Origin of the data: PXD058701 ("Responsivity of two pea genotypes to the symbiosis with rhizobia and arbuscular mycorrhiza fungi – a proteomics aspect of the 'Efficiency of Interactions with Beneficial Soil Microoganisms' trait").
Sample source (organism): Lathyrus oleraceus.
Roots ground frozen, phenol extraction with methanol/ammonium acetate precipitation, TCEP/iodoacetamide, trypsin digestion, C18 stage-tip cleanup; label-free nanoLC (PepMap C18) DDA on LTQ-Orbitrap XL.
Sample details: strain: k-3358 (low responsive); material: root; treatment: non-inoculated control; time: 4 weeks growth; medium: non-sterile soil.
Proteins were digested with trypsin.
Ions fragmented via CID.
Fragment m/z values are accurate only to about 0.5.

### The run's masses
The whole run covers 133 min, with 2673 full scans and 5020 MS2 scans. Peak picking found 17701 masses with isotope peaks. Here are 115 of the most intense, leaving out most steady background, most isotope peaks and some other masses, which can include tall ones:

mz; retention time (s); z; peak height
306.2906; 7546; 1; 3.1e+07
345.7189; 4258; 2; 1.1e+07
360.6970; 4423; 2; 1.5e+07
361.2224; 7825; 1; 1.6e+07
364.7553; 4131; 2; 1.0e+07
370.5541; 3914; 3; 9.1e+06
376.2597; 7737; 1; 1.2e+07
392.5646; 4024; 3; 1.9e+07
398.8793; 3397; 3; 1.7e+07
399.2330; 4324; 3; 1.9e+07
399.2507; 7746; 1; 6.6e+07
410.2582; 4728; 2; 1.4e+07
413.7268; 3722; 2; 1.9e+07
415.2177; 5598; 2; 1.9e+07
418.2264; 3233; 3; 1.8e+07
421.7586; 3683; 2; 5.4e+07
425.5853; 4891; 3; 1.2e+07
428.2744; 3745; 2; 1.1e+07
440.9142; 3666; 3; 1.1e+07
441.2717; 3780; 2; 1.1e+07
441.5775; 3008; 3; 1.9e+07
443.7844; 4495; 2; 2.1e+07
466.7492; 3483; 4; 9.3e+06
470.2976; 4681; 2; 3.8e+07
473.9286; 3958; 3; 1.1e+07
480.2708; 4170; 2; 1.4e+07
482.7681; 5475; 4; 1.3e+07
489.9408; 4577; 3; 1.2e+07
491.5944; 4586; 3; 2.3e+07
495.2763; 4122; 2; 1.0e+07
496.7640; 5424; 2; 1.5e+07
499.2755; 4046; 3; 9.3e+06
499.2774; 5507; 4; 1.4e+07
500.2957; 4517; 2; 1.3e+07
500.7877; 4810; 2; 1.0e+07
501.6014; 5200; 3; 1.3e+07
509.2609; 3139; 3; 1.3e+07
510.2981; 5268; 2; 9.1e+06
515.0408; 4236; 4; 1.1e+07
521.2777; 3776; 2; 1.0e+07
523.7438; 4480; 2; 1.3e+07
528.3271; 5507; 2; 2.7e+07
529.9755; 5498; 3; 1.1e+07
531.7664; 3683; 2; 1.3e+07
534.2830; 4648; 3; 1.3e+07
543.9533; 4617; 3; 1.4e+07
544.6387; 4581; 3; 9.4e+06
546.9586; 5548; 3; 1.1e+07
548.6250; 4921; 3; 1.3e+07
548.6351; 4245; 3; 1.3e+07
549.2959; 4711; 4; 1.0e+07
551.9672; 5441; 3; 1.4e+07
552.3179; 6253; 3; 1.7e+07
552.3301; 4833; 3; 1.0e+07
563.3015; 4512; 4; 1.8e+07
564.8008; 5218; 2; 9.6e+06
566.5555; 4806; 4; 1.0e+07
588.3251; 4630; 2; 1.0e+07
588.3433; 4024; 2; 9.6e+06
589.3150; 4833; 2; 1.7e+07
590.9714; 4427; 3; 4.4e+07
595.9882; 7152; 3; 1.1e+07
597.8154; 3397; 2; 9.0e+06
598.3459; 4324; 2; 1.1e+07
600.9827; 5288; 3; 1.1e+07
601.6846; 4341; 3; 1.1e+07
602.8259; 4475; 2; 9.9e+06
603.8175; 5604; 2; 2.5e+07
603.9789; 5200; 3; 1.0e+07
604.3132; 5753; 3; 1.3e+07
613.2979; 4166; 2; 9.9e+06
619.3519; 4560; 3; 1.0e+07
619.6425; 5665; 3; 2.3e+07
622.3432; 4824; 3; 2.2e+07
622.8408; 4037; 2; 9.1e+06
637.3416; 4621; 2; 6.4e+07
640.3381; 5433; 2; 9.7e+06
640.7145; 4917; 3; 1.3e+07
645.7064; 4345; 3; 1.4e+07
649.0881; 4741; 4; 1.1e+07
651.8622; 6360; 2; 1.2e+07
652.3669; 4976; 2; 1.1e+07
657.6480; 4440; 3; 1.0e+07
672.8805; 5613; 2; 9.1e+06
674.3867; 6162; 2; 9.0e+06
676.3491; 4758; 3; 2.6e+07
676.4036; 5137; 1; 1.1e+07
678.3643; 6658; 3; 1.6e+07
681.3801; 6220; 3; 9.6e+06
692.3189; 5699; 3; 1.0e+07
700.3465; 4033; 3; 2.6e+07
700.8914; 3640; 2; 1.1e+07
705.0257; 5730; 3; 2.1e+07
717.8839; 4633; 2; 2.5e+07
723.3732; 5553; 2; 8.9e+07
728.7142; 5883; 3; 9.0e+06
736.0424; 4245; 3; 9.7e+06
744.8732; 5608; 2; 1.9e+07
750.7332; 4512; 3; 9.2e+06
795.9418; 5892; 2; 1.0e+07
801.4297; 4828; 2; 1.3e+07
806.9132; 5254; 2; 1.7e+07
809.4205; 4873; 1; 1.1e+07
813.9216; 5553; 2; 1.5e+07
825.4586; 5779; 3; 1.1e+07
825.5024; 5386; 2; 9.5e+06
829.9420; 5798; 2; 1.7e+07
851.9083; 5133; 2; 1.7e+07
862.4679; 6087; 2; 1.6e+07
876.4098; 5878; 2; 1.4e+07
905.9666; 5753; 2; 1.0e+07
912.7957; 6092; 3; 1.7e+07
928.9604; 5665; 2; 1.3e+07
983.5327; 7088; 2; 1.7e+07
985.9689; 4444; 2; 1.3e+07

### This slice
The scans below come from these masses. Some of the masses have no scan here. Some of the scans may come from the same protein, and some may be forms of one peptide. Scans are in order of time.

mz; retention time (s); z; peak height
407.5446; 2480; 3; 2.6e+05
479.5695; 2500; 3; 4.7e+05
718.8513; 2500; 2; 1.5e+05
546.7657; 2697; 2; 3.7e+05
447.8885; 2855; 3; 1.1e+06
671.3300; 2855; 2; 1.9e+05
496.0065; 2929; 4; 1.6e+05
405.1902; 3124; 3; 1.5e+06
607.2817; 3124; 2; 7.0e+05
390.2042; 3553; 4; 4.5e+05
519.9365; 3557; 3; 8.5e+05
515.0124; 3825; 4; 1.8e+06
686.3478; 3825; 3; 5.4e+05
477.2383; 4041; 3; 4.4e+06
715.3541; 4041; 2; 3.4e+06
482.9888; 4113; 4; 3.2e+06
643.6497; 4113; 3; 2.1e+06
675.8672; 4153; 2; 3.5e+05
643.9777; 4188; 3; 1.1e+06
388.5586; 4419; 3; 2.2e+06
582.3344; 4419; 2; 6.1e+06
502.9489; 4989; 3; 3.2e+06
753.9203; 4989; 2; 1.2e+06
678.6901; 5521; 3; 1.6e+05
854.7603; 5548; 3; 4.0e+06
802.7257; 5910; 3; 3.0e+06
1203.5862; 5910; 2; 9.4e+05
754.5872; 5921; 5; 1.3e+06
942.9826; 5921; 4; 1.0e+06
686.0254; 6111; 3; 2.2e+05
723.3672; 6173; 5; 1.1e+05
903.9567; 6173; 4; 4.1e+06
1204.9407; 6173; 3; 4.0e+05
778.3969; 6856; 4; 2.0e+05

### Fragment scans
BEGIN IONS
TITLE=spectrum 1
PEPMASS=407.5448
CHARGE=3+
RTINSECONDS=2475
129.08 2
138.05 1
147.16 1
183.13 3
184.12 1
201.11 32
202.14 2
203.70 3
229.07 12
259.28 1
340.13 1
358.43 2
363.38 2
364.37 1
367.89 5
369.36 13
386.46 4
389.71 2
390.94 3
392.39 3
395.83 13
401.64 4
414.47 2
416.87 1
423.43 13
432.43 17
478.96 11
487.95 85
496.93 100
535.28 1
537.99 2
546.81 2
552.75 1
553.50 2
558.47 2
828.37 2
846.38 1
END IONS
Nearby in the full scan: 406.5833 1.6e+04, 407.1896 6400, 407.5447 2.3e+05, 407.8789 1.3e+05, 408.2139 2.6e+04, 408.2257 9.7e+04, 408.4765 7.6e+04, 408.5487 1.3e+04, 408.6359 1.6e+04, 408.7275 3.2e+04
Peaks accounted for: 201.11 a2, 203.70 y3++, 229.07 b2, 367.89 y6++, 369.36 y9+++, 401.64 p-H2O+++, 423.43 y7-H2O++, 432.43 y7++, 487.95 y8-H2O++, 496.93 y8++, 553.50 y9++
Sequence: DLEEKAEMKK
Confidence: very strong

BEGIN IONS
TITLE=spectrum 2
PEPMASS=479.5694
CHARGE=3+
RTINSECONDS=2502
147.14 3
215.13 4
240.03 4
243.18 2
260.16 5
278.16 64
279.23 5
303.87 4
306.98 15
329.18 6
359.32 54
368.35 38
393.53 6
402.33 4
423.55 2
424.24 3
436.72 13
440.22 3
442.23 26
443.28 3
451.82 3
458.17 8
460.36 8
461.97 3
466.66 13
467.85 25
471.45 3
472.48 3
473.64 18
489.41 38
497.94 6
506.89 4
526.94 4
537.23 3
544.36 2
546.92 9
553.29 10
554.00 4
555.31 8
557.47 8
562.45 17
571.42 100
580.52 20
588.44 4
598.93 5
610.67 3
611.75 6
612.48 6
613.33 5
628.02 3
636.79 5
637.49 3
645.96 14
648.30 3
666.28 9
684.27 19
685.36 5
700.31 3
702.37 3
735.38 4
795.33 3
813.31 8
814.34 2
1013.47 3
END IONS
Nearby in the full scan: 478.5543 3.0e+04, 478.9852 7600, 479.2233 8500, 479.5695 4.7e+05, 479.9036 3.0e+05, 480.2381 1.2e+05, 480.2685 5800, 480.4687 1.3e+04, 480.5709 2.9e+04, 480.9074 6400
Peaks accounted for: 147.14 y1, 260.16 y2-H2O, 278.16 y2, 368.35 y6++, 436.72 y11+++, 442.23 b4-H2O, 443.28 b4-H2O M+1, 460.36 b4 or y4-H2O, 473.64 p-H2O+++, 489.41 y8++, 546.92 y9++, 555.31 b5-H2O, 571.42 b10-H2O++, 580.52 b10++, 645.96 b11++, 684.27 b6-H2O, 685.36 b6-H2O M+1, 702.37 b6, 735.38 y6
Sequence: ESKDLEEKAEMK
Confidence: very strong

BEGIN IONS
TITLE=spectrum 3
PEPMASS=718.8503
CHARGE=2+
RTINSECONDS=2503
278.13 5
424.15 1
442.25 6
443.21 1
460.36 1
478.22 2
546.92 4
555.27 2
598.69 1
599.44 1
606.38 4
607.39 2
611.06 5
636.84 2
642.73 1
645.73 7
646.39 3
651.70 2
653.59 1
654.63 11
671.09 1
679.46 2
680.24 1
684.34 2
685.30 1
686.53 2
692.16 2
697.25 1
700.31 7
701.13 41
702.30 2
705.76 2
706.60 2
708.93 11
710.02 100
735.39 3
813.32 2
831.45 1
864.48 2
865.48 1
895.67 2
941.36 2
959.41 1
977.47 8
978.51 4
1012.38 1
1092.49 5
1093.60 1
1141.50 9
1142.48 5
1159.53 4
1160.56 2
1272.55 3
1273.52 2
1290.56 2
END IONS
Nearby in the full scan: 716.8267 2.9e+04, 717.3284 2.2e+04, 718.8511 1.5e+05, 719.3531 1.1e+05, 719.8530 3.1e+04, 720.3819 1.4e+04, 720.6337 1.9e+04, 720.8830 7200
The same neutral mass as scan 2, at another charge and at about the same time. Shared peaks include that scan's b6, y2, y6 and y9++.
Peaks accounted for: 278.13 y2, 442.25 b4-H2O, 478.22 y4, 546.92 y9++, 606.38 y5, 607.39 y5 M+1, 654.63 y11++, 702.30 b6, 710.02 p-H2O++, 735.39 y6, 813.32 b7-H2O, 864.48 y7, 865.48 y7 M+1, 977.47 y8, 978.51 y8 M+1, 1092.49 y9, 1093.60 y9 M+1, 1141.50 b10-H2O, 1159.53 b10, 1160.56 b10 M+1, 1272.55 b11-H2O
Sequence: ESKDLEEKAEMK
Confidence: very strong

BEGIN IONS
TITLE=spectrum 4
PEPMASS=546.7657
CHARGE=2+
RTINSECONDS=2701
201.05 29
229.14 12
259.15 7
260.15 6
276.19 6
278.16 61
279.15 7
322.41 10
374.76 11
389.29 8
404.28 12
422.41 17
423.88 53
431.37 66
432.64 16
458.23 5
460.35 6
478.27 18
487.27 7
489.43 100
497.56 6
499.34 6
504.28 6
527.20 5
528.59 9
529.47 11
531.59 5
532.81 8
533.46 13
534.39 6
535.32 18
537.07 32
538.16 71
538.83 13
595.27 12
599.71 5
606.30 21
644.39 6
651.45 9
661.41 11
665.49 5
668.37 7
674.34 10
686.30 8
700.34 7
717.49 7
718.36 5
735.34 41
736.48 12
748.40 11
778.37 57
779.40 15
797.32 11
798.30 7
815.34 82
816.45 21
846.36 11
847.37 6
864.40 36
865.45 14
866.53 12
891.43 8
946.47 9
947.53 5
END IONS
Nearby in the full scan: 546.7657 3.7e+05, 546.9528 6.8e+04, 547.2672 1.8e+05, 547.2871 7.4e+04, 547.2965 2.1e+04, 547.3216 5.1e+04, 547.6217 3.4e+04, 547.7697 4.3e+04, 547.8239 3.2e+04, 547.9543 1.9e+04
Compared with scan 1, the neutral mass is about 128.10 Da lighter. Recurring here: scan 1's b2. Shifted by that mass, divided by the ion's charge: that scan's y8++ to 432.64 (y7++ here), y9++ to 489.43 (y8++ here).
Peaks accounted for: 201.05 a2, 229.14 b2, 278.16 y2, 423.88 y7-H2O++, 432.64 y7++, 460.35 y4-H2O, 478.27 y4, 487.27 b4, 489.43 y8++, 538.16 p-H2O++, 606.30 y5, 668.37 b6-H2O, 686.30 b6, 717.49 y6-H2O, 735.34 y6, 736.48 y6 M+1, 797.32 b7-H2O, 815.34 b7, 816.45 b7 M+1, 846.36 y7-H2O, 864.40 y7, 865.45 y7 M+1, 946.47 b8, 947.53 b8 M+1
Sequence: DLEEKAEMK
Confidence: very strong

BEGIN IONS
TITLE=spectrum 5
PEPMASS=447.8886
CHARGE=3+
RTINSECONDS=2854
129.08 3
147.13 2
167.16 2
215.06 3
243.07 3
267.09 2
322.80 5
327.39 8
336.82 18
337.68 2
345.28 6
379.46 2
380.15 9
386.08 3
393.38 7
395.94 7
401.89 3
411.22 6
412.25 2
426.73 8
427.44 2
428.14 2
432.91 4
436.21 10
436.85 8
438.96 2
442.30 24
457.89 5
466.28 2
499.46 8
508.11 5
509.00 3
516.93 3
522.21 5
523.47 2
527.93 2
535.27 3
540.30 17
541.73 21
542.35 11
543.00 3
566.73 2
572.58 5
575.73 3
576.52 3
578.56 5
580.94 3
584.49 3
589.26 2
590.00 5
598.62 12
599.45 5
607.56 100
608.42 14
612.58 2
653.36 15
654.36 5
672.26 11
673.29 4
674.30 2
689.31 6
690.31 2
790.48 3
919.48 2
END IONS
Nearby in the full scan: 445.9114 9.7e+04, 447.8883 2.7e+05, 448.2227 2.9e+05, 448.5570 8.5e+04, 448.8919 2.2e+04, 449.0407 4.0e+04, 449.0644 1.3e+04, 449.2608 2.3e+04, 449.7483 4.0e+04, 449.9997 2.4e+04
Peaks accounted for: 129.08 y1-H2O, 327.39 y5++, 395.94 y6++, 401.89 b6++, 411.22 y3, 412.25 y3 M+1, 442.30 p-H2O+++, 516.93 b8++, 522.21 y4-H2O, 535.27 b4-NH3, 540.30 y4, 541.73 y8++, 598.62 b9++ or y9-H2O++, 607.56 y9++, 653.36 y5, 654.36 y5 M+1, 672.26 b5-NH3, 673.29 b5-NH3 M+1, 689.31 b5, 690.31 b5 M+1, 790.48 y6, 919.48 y7
Sequence: KMYEHIETYK
Confidence: very strong

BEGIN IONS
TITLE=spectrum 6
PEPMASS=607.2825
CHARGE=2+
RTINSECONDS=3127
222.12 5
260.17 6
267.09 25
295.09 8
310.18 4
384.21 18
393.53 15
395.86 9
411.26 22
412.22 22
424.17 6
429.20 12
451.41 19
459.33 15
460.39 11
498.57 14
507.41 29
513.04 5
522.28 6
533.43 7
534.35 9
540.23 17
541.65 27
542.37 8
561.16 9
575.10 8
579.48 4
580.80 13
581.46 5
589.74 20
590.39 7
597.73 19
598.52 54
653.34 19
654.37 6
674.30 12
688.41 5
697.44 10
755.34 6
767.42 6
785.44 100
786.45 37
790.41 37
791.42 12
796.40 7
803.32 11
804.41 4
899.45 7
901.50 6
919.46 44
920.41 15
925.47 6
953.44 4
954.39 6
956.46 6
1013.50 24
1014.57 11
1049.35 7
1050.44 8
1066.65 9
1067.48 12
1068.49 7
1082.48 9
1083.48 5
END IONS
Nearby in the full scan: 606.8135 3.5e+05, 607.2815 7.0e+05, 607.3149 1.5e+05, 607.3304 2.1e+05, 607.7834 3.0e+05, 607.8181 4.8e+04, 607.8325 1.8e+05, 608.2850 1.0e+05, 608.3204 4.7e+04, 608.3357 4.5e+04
Relative to scan 5, the neutral mass is about 128.09 Da lighter. The peaks in common include scan 5's y3, y4, y5, y6, y6++ and y7. Moved by the same mass: scan 5's b5 to 561.16 (b4 here).
Peaks accounted for: 267.09 a2, 295.09 b2, 310.18 y2, 395.86 y6++, 411.26 y3, 424.17 b3, 451.41 y7-H2O++, 522.28 y4-H2O, 534.35 b8++, 540.23 y4, 561.16 b4, 598.52 p-H2O++, 653.34 y5, 654.37 y5 M+1, 674.30 b5, 790.41 y6, 791.42 y6 M+1, 803.32 b6, 804.41 b6 M+1, 901.50 y7-H2O, 919.46 y7, 920.41 y7 M+1, 1049.35 b8-H2O, 1050.44 b8-NH3, 1067.48 b8, 1068.49 b8 M+1, 1082.48 y8, 1083.48 y8 M+1
Sequence: MYEHIETYK
Confidence: very strong

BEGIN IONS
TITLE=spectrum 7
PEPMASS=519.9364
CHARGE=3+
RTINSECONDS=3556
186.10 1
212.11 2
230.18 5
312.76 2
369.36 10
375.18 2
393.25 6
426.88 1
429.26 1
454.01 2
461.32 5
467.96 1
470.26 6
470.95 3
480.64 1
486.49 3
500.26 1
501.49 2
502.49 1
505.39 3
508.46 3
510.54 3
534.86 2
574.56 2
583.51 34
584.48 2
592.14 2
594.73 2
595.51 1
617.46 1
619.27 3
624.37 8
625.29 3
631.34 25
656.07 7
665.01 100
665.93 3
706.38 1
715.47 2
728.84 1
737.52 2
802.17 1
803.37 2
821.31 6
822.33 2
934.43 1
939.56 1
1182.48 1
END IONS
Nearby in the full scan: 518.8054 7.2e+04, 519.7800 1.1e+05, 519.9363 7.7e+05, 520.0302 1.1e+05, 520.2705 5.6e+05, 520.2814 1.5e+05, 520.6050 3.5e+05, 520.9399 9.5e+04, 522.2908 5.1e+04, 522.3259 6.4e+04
Peaks accounted for: 212.11 b2-H2O, 230.18 b2, 369.36 y5++, 375.18 b3-H2O, 393.25 b3, 461.32 y3, 470.26 y7++, 486.49 y11+++, 574.56 y9-H2O++, 583.51 y9++, 619.27 b5, 624.37 y4, 625.29 y4 M+1, 656.07 y10-H2O++, 665.01 y10++, 706.38 b6, 737.52 y5, 821.31 b7, 822.33 b7 M+1, 934.43 b8, 939.56 y7
Sequence: TKYPESDIYWKK
Confidence: very strong

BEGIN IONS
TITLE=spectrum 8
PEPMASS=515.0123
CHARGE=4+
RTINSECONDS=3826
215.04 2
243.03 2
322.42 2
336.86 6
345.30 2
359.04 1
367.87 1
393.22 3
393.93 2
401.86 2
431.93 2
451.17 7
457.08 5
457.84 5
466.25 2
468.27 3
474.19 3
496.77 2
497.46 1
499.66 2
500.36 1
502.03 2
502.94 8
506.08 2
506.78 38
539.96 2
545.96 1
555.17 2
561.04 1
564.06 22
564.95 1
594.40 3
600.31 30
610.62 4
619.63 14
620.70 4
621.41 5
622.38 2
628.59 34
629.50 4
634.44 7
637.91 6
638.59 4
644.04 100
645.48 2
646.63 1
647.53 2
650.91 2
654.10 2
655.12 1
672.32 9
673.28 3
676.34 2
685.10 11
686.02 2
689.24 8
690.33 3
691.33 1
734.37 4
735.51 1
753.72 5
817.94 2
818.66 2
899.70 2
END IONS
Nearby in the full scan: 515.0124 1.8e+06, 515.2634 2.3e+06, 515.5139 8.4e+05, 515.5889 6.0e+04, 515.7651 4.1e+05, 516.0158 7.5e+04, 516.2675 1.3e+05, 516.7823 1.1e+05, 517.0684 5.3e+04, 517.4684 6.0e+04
Compared with scan 5, the neutral mass is about 715.38 Da heavier. The peaks in common include scan 5's b5 and b6++. Shifted by that mass, divided by the ion's charge: that scan's y5++ to 685.10 (y11++ here).
Peaks accounted for: 243.03 b2-NH3, 401.86 b6++, 466.25 b7++, 502.94 y12+++, 564.06 y9++, 600.31 y14+++, 619.63 y10-H2O++ or y10-NH3++, 621.41 y5, 622.38 y5 M+1, 628.59 y10++ or b15+++, 644.04 y15+++, 672.32 b5-NH3, 673.28 b5-NH3 M+1, 685.10 y11++, 689.24 b5, 690.33 b5 M+1, 734.37 y6, 735.51 y6 M+1, 817.94 y13++
Sequence: KMYEHIETYKLNGQFR
Confidence: very strong

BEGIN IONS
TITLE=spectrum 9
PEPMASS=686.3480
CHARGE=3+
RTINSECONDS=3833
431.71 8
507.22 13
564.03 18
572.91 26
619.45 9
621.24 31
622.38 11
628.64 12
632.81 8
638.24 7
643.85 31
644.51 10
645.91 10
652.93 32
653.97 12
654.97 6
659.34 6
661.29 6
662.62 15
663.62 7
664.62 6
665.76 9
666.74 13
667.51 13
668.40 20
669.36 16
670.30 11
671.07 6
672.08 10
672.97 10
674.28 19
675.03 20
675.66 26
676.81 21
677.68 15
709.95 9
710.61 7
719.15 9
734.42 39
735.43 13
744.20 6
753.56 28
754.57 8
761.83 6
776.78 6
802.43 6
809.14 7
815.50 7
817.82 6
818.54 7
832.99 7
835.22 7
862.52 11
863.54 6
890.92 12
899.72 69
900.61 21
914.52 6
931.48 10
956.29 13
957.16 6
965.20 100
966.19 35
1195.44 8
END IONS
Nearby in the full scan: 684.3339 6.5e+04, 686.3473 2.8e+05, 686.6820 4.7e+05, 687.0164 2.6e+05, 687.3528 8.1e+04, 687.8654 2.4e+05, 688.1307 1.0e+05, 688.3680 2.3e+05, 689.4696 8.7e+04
The same neutral mass as scan 8, in a different charge state and at about the same time. The peaks in common include that scan's y5, y6, y9++, y13++ and y15+++.
Peaks accounted for: 431.71 y7++, 507.22 y4, 564.03 y9++, 619.45 y10-H2O++, 621.24 y5, 622.38 y5 M+1, 628.64 y10++ or b15+++, 643.85 y15+++, 661.29 a5, 662.62 b10++, 709.95 b11-H2O++, 719.15 b11++, 734.42 y6, 735.43 y6 M+1, 753.56 y12++, 802.43 b6, 817.82 y13++, 862.52 y7, 863.54 y7 M+1, 899.72 y14++, 931.48 b7, 965.20 y15++, 1195.44 b9
Sequence: KMYEHIETYKLNGQFR
Confidence: very strong

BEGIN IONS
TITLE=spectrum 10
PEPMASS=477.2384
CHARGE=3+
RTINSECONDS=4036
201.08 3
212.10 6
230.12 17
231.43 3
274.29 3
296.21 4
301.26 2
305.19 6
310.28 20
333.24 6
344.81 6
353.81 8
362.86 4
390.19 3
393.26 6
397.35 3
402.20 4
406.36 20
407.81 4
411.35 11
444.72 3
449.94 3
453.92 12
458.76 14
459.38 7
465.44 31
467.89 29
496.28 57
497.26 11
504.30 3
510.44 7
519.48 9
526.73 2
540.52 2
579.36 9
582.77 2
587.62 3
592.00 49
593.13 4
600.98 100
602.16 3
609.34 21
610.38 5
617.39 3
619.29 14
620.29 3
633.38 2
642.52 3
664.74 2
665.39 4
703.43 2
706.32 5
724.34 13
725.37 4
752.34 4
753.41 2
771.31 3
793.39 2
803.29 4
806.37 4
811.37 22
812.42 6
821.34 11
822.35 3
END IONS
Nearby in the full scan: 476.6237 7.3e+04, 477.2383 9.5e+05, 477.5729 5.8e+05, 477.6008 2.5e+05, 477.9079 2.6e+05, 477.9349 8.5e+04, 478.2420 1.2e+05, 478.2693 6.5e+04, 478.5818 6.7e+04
Against scan 7, the neutral mass is about 128.09 Da lighter. The peaks in common include that scan's b2, b3, b5, b6 and b7. Shifted by that mass, divided by the ion's charge: that scan's y3 to 333.24 (y2 here), y4 to 496.28 (y3 here), y5 to 609.34 (y4 here), y7 to 811.37 (y6 here), y7++ to 406.36 (y6++ here).
Peaks accounted for: 212.10 b2-H2O, 230.12 b2, 310.28 b5++, 333.24 y2, 353.81 b6++ or y5-H2O++, 393.26 b3, 406.36 y6++, 411.35 b7++, 458.76 b8-H2O++, 467.89 b8++, 496.28 y3, 497.26 y3 M+1, 519.48 y8++, 592.00 y9-H2O++, 600.98 y9++, 609.34 y4, 610.38 y4 M+1, 619.29 b5, 620.29 b5 M+1, 706.32 b6, 724.34 y5, 725.37 y5 M+1, 803.29 b7-H2O, 811.37 y6, 812.42 y6 M+1, 821.34 b7, 822.35 b7 M+1
Sequence: TKYPESDIYWK
Confidence: very strong

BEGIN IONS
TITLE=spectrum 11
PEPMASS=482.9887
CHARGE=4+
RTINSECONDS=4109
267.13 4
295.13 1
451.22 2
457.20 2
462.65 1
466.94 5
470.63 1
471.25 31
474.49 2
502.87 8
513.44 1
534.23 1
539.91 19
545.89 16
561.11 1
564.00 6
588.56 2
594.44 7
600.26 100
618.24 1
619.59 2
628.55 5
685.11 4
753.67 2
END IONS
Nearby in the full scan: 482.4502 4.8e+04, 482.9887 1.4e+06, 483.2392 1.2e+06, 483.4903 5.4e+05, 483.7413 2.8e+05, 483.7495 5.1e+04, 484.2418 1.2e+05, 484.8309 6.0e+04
Compared with scan 8, the neutral mass is about 128.09 Da lighter. Shared peaks include scan 8's y9++, y11++, y12+++ and y14+++.
Peaks accounted for: 267.13 a2, 502.87 y12+++, 539.91 y13-H2O+++, 545.89 y13+++, 564.00 y9++, 600.26 y14+++, 628.55 y10++, 685.11 y11++
Sequence: MYEHIETYKLNGQFR
Confidence: very strong

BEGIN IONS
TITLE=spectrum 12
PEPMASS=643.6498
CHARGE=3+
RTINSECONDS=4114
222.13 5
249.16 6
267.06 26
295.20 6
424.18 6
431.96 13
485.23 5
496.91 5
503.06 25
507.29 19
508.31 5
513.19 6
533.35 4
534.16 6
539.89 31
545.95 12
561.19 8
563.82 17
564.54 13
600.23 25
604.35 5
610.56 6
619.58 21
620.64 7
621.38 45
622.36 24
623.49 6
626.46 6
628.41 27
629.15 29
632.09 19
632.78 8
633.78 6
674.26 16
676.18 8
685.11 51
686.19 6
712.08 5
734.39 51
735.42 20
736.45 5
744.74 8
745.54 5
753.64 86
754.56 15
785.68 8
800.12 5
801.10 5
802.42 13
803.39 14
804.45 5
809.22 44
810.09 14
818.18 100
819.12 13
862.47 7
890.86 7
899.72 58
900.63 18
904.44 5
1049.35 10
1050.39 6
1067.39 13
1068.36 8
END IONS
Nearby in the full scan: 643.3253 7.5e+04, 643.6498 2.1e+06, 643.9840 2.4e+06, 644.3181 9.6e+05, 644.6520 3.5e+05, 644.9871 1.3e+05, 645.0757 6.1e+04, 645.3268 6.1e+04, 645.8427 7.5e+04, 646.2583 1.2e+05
Same neutral mass as scan 11, at another charge and at about the same time. The peaks in common include scan 11's y9++, y10++, y11++, y13+++ and y14+++.
Peaks accounted for: 267.06 a2, 295.20 b2, 424.18 b3, 431.96 y7++, 507.29 y4, 508.31 y4 M+1, 534.16 b8++, 545.95 y13+++, 561.19 b4, 563.82 y9++, 600.23 y14+++, 604.35 y5-NH3, 619.58 y10-H2O++, 621.38 y5, 622.36 y5 M+1, 628.41 y10++, 674.26 b5, 685.11 y11++, 712.08 b11++, 734.39 y6, 735.42 y6 M+1, 753.64 y12++, 803.39 b6, 818.18 y13++, 862.47 y7, 899.72 y14++, 904.44 b7, 1067.39 b8, 1068.36 b8 M+1
Sequence: MYEHIETYKLNGQFR
Confidence: very strong

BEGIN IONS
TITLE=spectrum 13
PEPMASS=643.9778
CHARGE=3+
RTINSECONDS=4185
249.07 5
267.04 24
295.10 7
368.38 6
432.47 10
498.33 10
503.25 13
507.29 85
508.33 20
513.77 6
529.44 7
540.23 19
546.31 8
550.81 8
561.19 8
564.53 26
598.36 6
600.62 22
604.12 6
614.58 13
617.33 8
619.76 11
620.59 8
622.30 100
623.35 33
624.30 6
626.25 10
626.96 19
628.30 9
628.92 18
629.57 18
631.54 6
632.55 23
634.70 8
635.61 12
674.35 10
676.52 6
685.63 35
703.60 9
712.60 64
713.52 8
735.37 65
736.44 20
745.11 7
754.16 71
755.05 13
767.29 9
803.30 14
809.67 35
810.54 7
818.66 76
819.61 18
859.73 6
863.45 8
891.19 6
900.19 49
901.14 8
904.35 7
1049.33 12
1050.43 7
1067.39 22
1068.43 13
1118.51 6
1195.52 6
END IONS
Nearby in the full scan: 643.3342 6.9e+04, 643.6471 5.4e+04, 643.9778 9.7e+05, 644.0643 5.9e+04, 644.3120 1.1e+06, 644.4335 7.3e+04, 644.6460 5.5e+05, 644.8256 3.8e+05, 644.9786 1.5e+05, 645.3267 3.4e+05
Against scan 12, the neutral mass is about 0.98 Da heavier. The peaks in common include that scan's b5, b6, b7, b8, y4, y13++, y14++ and y14+++.
Peaks accounted for: 267.04 a2, 295.10 b2, 368.38 y6++, 432.47 y7++, 503.25 y12+++, 507.29 y4, 508.33 y4 M+1, 513.77 y8++, 561.19 b4, 564.53 y9++, 598.36 b9++, 600.62 y14+++, 619.76 y10-H2O++, 622.30 y5, 623.35 y5 M+1, 628.92 y10++, 674.35 b5, 676.52 y11-H2O++, 685.63 y11++, 712.60 b11++, 735.37 y6, 736.44 y6 M+1, 754.16 y12++, 803.30 b6, 818.66 y13++, 863.45 y7, 900.19 y14++, 904.35 b7, 1067.39 b8, 1068.43 b8 M+1, 1195.52 b9
Sequence: MYEHIETYKLN[+0.9840]GQFR
Confidence: very strong

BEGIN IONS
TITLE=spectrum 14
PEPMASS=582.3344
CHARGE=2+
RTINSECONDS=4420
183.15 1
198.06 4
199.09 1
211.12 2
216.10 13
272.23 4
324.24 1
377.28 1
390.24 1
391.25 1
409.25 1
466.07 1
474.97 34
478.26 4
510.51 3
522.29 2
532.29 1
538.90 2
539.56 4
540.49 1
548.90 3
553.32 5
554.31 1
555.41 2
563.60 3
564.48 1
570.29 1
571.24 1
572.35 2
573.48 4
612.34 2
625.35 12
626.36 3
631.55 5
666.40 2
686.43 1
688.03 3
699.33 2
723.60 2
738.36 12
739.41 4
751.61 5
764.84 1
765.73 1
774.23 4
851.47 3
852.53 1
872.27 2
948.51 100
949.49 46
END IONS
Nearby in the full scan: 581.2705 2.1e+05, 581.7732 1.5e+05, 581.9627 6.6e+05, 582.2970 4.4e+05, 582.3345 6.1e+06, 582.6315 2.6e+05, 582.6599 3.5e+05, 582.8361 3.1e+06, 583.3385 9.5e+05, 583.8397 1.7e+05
Peaks accounted for: 198.06 b2-H2O, 216.10 b2, 474.97 y8++, 478.26 y4, 573.48 p-H2O++, 625.35 y5, 626.36 y5 M+1, 738.36 y6, 739.41 y6 M+1, 851.47 y7, 852.53 y7 M+1, 948.51 y8, 949.49 y8 M+1
Sequence: SKPIIFTMAR
Confidence: very strong

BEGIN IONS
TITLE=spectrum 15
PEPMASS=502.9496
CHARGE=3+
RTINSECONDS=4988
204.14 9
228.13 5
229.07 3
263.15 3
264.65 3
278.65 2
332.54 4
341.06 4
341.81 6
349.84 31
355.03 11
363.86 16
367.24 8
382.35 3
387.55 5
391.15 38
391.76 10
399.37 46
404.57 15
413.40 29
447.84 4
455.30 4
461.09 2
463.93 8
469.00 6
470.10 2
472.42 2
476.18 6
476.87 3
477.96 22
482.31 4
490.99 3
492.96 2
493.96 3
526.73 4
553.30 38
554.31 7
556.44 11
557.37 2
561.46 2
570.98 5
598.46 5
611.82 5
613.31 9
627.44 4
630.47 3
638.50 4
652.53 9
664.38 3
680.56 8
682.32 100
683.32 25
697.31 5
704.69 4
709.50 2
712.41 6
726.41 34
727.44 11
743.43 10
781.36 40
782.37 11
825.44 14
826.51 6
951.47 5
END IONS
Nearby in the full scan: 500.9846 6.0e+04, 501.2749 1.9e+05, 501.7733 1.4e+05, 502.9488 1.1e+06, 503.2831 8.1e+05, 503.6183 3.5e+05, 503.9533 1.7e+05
Peaks accounted for: 204.14 y2, 228.13 b2, 278.65 b5++, 363.86 b7++, 367.24 y3, 391.15 y6++, 413.40 b8++, 447.84 y7++, 455.30 b4, 477.96 b9++, 526.73 y9++, 553.30 y4, 554.31 y4 M+1, 556.44 b5, 557.37 b5 M+1, 570.98 b10++, 613.31 b6, 652.53 b11++, 664.38 y5-H2O, 682.32 y5, 683.32 y5 M+1, 726.41 b7, 727.44 b7 M+1, 781.36 y6, 782.37 y6 M+1, 825.44 b8, 826.51 b8 M+1, 951.47 y8
Sequence: VKNITGLVEWYGK
Confidence: very strong

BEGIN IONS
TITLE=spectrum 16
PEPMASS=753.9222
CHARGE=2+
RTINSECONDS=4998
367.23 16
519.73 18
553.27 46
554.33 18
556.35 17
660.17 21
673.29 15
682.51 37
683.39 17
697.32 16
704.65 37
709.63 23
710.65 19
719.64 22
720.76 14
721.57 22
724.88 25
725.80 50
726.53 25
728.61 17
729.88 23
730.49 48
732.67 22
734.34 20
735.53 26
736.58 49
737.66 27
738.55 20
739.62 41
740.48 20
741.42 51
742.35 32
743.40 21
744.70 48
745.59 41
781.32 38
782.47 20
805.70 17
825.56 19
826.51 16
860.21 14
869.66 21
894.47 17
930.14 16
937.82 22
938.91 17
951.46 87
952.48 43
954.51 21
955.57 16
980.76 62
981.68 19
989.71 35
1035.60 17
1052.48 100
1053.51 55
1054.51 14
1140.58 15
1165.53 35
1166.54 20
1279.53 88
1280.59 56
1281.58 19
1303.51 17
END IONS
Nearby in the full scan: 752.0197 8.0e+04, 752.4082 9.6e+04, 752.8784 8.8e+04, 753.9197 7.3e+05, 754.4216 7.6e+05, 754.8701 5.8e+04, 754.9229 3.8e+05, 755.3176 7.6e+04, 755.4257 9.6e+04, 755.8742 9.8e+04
The same neutral mass as scan 15, at another charge and at about the same time. The peaks in common include scan 15's b5, b7, b8, y3, y4, y6 and y8.
Peaks accounted for: 367.23 y3, 553.27 y4, 554.33 y4 M+1, 556.35 b5, 704.65 y12++, 726.53 b7, 744.70 p-H2O++, 781.32 y6, 782.47 y6 M+1, 825.56 b8, 894.47 y7, 951.46 y8, 952.48 y8 M+1, 954.51 b9, 955.57 b9 M+1, 1052.48 y9, 1053.51 y9 M+1, 1140.58 b10, 1165.53 y10, 1166.54 y10 M+1, 1279.53 y11, 1280.59 y11 M+1, 1303.51 b11
Sequence: VKNITGLVEWYGK
Confidence: very strong

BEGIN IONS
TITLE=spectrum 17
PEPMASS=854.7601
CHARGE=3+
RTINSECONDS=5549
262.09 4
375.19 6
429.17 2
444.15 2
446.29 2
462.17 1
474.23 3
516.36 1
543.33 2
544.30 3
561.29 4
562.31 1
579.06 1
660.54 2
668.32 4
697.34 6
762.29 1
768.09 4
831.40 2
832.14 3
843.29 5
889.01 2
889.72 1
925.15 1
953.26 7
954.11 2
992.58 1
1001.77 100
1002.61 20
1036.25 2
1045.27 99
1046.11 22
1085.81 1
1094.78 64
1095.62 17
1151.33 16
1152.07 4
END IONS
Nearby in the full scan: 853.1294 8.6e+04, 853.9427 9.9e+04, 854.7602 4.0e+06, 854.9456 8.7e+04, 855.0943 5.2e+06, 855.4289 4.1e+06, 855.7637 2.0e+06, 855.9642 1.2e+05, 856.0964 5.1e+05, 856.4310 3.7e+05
Peaks accounted for: 262.09 b2, 375.19 b3, 474.23 b4, 543.33 b5-H2O, 544.30 b5-NH3, 561.29 b5, 562.31 b5 M+1, 668.32 y17+++, 831.40 y13++, 953.26 y16++, 1001.77 y17++, 1045.27 y18++, 1094.78 y19++, 1151.33 y20++
Sequence: FNIVSPGADQTIYFPYTETSRR
Confidence: strong

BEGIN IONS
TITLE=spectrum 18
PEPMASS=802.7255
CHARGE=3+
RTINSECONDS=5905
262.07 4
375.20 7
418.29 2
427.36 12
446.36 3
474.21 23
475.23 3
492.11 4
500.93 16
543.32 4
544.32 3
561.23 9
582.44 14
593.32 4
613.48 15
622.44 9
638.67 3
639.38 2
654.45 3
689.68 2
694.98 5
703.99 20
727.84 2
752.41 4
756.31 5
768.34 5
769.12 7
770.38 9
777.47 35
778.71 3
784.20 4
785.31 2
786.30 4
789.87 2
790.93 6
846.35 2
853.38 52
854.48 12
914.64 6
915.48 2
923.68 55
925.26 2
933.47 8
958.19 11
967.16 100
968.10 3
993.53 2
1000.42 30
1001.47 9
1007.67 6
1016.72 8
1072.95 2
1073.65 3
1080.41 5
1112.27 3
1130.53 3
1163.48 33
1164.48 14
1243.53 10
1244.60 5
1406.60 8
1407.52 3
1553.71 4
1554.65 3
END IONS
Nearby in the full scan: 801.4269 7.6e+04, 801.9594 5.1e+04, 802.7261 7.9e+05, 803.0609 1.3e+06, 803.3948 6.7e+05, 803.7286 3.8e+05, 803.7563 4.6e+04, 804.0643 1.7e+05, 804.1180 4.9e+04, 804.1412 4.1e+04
Against scan 17, the neutral mass is about 156.10 Da lighter. Shared peaks include that scan's b3, b4 and b5. Moved by the same mass, divided by the ion's charge: scan 17's y17++ to 923.68 (y16++ here), y18++ to 967.16 (y17++ here), y19++ to 1016.72 (y18++ here).
Peaks accounted for: 375.20 b3, 427.36 y7++, 474.21 b4, 492.11 y4, 500.93 y8++, 543.32 b5-H2O, 561.23 b5, 582.44 y9++, 593.32 y5, 613.48 b12-H2O++, 622.44 b12++, 638.67 y10++, 694.98 b13-H2O++, 703.99 b13++, 756.31 y6, 777.47 b14++, 786.30 b8, 853.38 y7, 854.48 y7 M+1, 923.68 y16++, 958.19 b17++ or y17-H2O++, 967.16 y17++, 1000.42 y8, 1001.47 y8 M+1, 1016.72 y18++, 1130.53 b11, 1163.48 y9, 1164.48 y9 M+1, 1243.53 b12, 1244.60 b12 M+1, 1406.60 b13, 1407.52 b13 M+1, 1553.71 b14, 1554.65 b14 M+1
Sequence: FNIVSPGADQTIYFPYTETSR
Confidence: very strong

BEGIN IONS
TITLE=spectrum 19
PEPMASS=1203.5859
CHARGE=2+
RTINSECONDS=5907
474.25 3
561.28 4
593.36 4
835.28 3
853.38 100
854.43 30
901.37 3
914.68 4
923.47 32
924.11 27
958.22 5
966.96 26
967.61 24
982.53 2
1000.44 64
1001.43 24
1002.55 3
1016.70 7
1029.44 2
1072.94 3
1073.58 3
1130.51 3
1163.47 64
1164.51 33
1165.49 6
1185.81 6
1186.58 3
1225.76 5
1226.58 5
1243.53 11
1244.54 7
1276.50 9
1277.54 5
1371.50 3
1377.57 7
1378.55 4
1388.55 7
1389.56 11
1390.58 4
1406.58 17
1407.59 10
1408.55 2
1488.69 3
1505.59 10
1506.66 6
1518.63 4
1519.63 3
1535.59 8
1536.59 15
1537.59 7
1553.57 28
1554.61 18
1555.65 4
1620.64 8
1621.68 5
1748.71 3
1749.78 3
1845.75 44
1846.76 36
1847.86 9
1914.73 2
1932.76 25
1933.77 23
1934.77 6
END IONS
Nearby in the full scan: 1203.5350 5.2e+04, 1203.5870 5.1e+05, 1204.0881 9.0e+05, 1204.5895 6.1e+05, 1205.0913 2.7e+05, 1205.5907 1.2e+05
The same neutral mass as scan 18, at another charge and at about the same time. The peaks in common include scan 18's b13, b14, y5, y7, y8, y9, y16++ and y17++.
Peaks accounted for: 474.25 b4, 561.28 b5, 593.36 y5, 835.28 y7-H2O, 853.38 y7, 854.43 y7 M+1, 901.37 b9, 923.47 y16++, 966.96 y17++, 1000.44 y8, 1001.43 y8 M+1, 1029.44 b10, 1072.94 y19++, 1130.51 b11, 1163.47 y9, 1164.51 y9 M+1, 1243.53 b12, 1244.54 b12 M+1, 1276.50 y10, 1277.54 y10 M+1, 1377.57 y11, 1388.55 b13-H2O, 1389.56 b13-NH3, 1390.58 b13-NH3 M+1, 1406.58 b13, 1407.59 b13 M+1, 1488.69 y12-NH3, 1505.59 y12, 1506.66 y12 M+1, 1535.59 b14-H2O, 1536.59 b14-NH3, 1537.59 b14-NH3 M+1, 1553.57 b14, 1554.61 b14 M+1, 1620.64 y13, 1621.68 y13 M+1, 1748.71 y15, 1749.78 y15 M+1, 1845.75 y16, 1846.76 y16 M+1, 1932.76 y17, 1933.77 y17 M+1
Sequence: FNIVSPGADQTIYFPYTETSR
Confidence: very strong

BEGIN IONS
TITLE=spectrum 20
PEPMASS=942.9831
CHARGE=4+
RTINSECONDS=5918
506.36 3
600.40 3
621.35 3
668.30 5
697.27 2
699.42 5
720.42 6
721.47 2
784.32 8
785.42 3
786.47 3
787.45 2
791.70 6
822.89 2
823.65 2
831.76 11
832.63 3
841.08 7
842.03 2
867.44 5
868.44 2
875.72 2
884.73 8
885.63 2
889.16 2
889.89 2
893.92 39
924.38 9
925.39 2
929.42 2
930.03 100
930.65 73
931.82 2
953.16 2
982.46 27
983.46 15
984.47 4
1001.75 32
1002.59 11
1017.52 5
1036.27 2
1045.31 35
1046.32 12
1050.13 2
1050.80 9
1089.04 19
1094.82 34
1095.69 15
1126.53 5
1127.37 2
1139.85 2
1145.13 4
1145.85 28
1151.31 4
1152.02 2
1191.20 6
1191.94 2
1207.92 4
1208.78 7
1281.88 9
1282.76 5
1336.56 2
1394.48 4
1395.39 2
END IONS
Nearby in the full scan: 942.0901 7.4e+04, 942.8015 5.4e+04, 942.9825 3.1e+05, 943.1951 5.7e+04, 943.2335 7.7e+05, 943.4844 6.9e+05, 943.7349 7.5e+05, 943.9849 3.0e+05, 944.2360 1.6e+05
Relative to scan 17, the neutral mass is about 1206.64 Da heavier. Shared peaks include that scan's y13++, y17++, y18++, y19++ and y20++.
Peaks accounted for: 506.36 b5, 621.35 b6, 720.42 b7, 721.47 b7 M+1, 831.76 y13++, 841.08 b15++, 867.44 b8, 868.44 b8 M+1, 884.73 b16++, 930.03 y24+++, 982.46 b9, 983.46 b9 M+1, 1001.75 y17++, 1045.31 y18++, 1089.04 y28+++, 1094.82 y19++, 1151.31 y20++, 1281.88 y22++, 1394.48 y24++
Sequence: VVHGIDVFDPKFNIVSPGADQTIYFPYTETSRR
Confidence: very strong

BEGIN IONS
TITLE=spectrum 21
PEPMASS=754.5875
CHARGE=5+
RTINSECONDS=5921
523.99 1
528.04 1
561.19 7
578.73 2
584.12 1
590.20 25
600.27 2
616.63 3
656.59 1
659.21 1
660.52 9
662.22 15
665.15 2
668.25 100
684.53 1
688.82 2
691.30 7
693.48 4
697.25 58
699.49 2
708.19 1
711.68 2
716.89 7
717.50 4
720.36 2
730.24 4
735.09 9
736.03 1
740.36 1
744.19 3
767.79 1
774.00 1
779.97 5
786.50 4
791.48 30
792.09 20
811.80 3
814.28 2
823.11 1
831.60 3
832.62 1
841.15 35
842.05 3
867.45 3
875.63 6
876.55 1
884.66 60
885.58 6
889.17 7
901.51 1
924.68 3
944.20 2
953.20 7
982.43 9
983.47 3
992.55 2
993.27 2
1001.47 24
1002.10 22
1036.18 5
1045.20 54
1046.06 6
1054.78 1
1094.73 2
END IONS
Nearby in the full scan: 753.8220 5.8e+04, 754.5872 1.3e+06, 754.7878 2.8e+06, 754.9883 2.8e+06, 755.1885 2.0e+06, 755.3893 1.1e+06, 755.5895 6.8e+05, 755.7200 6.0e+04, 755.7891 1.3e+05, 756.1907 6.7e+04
Same neutral mass as scan 20, at another charge and at about the same time. Shared peaks include that scan's b8, b9, b15++, b16++, y17++, y18++ and y19++.
Peaks accounted for: 590.20 b16+++, 660.52 y10++, 662.22 y17-H2O+++, 668.25 y17+++, 697.25 y18+++, 735.09 b13++, 791.48 b14++, 841.15 b15++, 867.45 b8, 884.66 b16++, 982.43 b9, 983.47 b9 M+1, 1001.47 y17++, 1045.20 y18++, 1094.73 y19++
Sequence: VVHGIDVFDPKFNIVSPGADQTIYFPYTETSRR
Confidence: strong

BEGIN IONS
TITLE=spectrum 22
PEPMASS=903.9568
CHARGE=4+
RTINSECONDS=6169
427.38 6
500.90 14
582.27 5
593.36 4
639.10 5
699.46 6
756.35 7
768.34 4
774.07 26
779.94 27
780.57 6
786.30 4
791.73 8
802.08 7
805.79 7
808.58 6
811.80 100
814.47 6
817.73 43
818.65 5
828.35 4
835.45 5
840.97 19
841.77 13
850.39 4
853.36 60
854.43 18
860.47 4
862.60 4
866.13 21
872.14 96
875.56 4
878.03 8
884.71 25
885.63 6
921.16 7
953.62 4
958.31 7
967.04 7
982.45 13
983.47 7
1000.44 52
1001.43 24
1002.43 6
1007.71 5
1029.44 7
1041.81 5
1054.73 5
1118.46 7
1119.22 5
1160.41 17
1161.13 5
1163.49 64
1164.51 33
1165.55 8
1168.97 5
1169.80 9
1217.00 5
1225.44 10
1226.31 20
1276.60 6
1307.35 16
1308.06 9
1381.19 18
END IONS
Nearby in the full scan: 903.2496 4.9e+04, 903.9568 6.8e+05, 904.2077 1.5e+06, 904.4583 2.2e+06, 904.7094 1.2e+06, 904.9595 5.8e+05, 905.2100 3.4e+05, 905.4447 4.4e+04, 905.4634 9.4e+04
Against scan 21, the neutral mass is about 156.10 Da lighter. Recurring here: that scan's b9, b15++ and b16++. Moved by the same mass, divided by the ion's charge: scan 21's y10++ to 582.27 (y9++ here), y18++ to 967.04 (y17++ here).
Peaks accounted for: 500.90 y8++, 582.27 y9++, 756.35 y6, 779.94 b22+++, 817.73 b23+++, 835.45 y7-H2O, 840.97 b15++, 853.36 y7, 854.43 y7 M+1, 872.14 b24+++, 884.71 b16++, 967.04 y17++, 982.45 b9, 1000.44 y8, 1001.43 y8 M+1, 1054.73 b20++, 1160.41 b22-H2O++ or b22-NH3++, 1163.49 y9, 1164.51 y9 M+1, 1168.97 b22++, 1225.44 b23++, 1276.60 y10, 1307.35 b24++ or y23-H2O++, 1381.19 b25++
Sequence: VVHGIDVFDPKFNIVSPGADQTIYFPYTETSR
Confidence: strong

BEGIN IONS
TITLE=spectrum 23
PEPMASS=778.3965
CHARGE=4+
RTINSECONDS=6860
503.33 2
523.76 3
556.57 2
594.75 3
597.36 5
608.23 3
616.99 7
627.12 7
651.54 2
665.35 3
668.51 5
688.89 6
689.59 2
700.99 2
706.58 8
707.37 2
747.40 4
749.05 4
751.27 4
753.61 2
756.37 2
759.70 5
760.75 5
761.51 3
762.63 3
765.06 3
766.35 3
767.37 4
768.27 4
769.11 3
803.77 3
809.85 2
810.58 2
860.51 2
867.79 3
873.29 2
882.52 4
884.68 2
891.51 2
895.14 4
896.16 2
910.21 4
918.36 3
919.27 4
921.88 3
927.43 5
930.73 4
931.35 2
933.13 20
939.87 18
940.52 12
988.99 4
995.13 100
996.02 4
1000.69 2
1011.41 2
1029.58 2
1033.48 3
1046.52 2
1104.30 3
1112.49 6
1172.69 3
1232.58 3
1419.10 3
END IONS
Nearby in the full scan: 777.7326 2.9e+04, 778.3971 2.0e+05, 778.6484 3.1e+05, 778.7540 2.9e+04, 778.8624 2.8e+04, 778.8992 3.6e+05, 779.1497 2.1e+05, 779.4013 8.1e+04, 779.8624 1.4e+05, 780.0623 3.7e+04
Peaks accounted for: 597.36 y5, 668.51 y6, 753.61 y13++, 767.37 y7, 882.52 y8, 891.51 y15++, 933.13 y23+++, 939.87 y16++, 995.13 y24+++, 1011.41 y9, 1029.58 b8-NH3, 1046.52 b8, 1112.49 y10, 1172.69 b18++, 1232.58 b9
Sequence: KWISRFEVWPYLETYTEDVAHELAK
Confidence: very strong

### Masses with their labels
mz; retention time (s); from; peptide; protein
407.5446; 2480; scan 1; DLEEKAEMKK; Sus1
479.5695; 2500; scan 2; ESKDLEEKAEMK; Sus1
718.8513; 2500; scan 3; ESKDLEEKAEMK; Sus1
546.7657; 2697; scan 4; DLEEKAEMK; Sus1
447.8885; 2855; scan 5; KMYEHIETYK; Sus1
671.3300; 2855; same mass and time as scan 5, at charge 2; KMYEHIETYK; Sus1
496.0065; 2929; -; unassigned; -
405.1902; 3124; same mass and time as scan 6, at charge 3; MYEHIETYK; Sus1
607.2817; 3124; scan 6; MYEHIETYK; Sus1
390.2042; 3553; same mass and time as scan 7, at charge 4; TKYPESDIYWKK; Sus1
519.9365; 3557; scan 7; TKYPESDIYWKK; Sus1
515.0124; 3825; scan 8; KMYEHIETYKLNGQFR; Sus1
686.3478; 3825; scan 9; KMYEHIETYKLNGQFR; Sus1
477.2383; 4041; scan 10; TKYPESDIYWK; Sus1
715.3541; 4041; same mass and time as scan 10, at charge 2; TKYPESDIYWK; Sus1
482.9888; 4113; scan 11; MYEHIETYKLNGQFR; Sus1
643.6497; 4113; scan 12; MYEHIETYKLNGQFR; Sus1
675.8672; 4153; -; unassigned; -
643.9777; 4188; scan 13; MYEHIETYKLN[+0.9840]GQFR; Sus1
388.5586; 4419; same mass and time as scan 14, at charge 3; SKPIIFTMAR; Sus1
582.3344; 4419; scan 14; SKPIIFTMAR; Sus1
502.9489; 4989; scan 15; VKNITGLVEWYGK; Sus1
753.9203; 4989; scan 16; VKNITGLVEWYGK; Sus1
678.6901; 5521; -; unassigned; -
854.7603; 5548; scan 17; FNIVSPGADQTIYFPYTETSRR; Sus1
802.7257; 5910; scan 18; FNIVSPGADQTIYFPYTETSR; Sus1
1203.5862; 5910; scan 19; FNIVSPGADQTIYFPYTETSR; Sus1
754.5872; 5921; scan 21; VVHGIDVFDPKFNIVSPGADQTIYFPYTETSRR; Sus1
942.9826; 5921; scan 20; VVHGIDVFDPKFNIVSPGADQTIYFPYTETSRR; Sus1
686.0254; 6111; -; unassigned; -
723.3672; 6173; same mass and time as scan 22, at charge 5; VVHGIDVFDPKFNIVSPGADQTIYFPYTETSR; Sus1
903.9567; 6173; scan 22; VVHGIDVFDPKFNIVSPGADQTIYFPYTETSR; Sus1
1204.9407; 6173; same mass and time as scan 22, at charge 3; VVHGIDVFDPKFNIVSPGADQTIYFPYTETSR; Sus1
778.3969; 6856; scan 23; KWISRFEVWPYLETYTEDVAHELAK; Sus1

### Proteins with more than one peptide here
- Scans 1, 2, 3, 4, 5, 6, 7, 8, 9, 10, 11, 12, 13, 14, 15, 16, 17, 18, 19, 20, 21, 22 and 23: 16 peptides of Sucrose synthase (Sus1, Q9T0M9). These scans cover residues 376-400, 441-452, 508-540, 569-578, 582-594 and 614-641 of its 806 residues.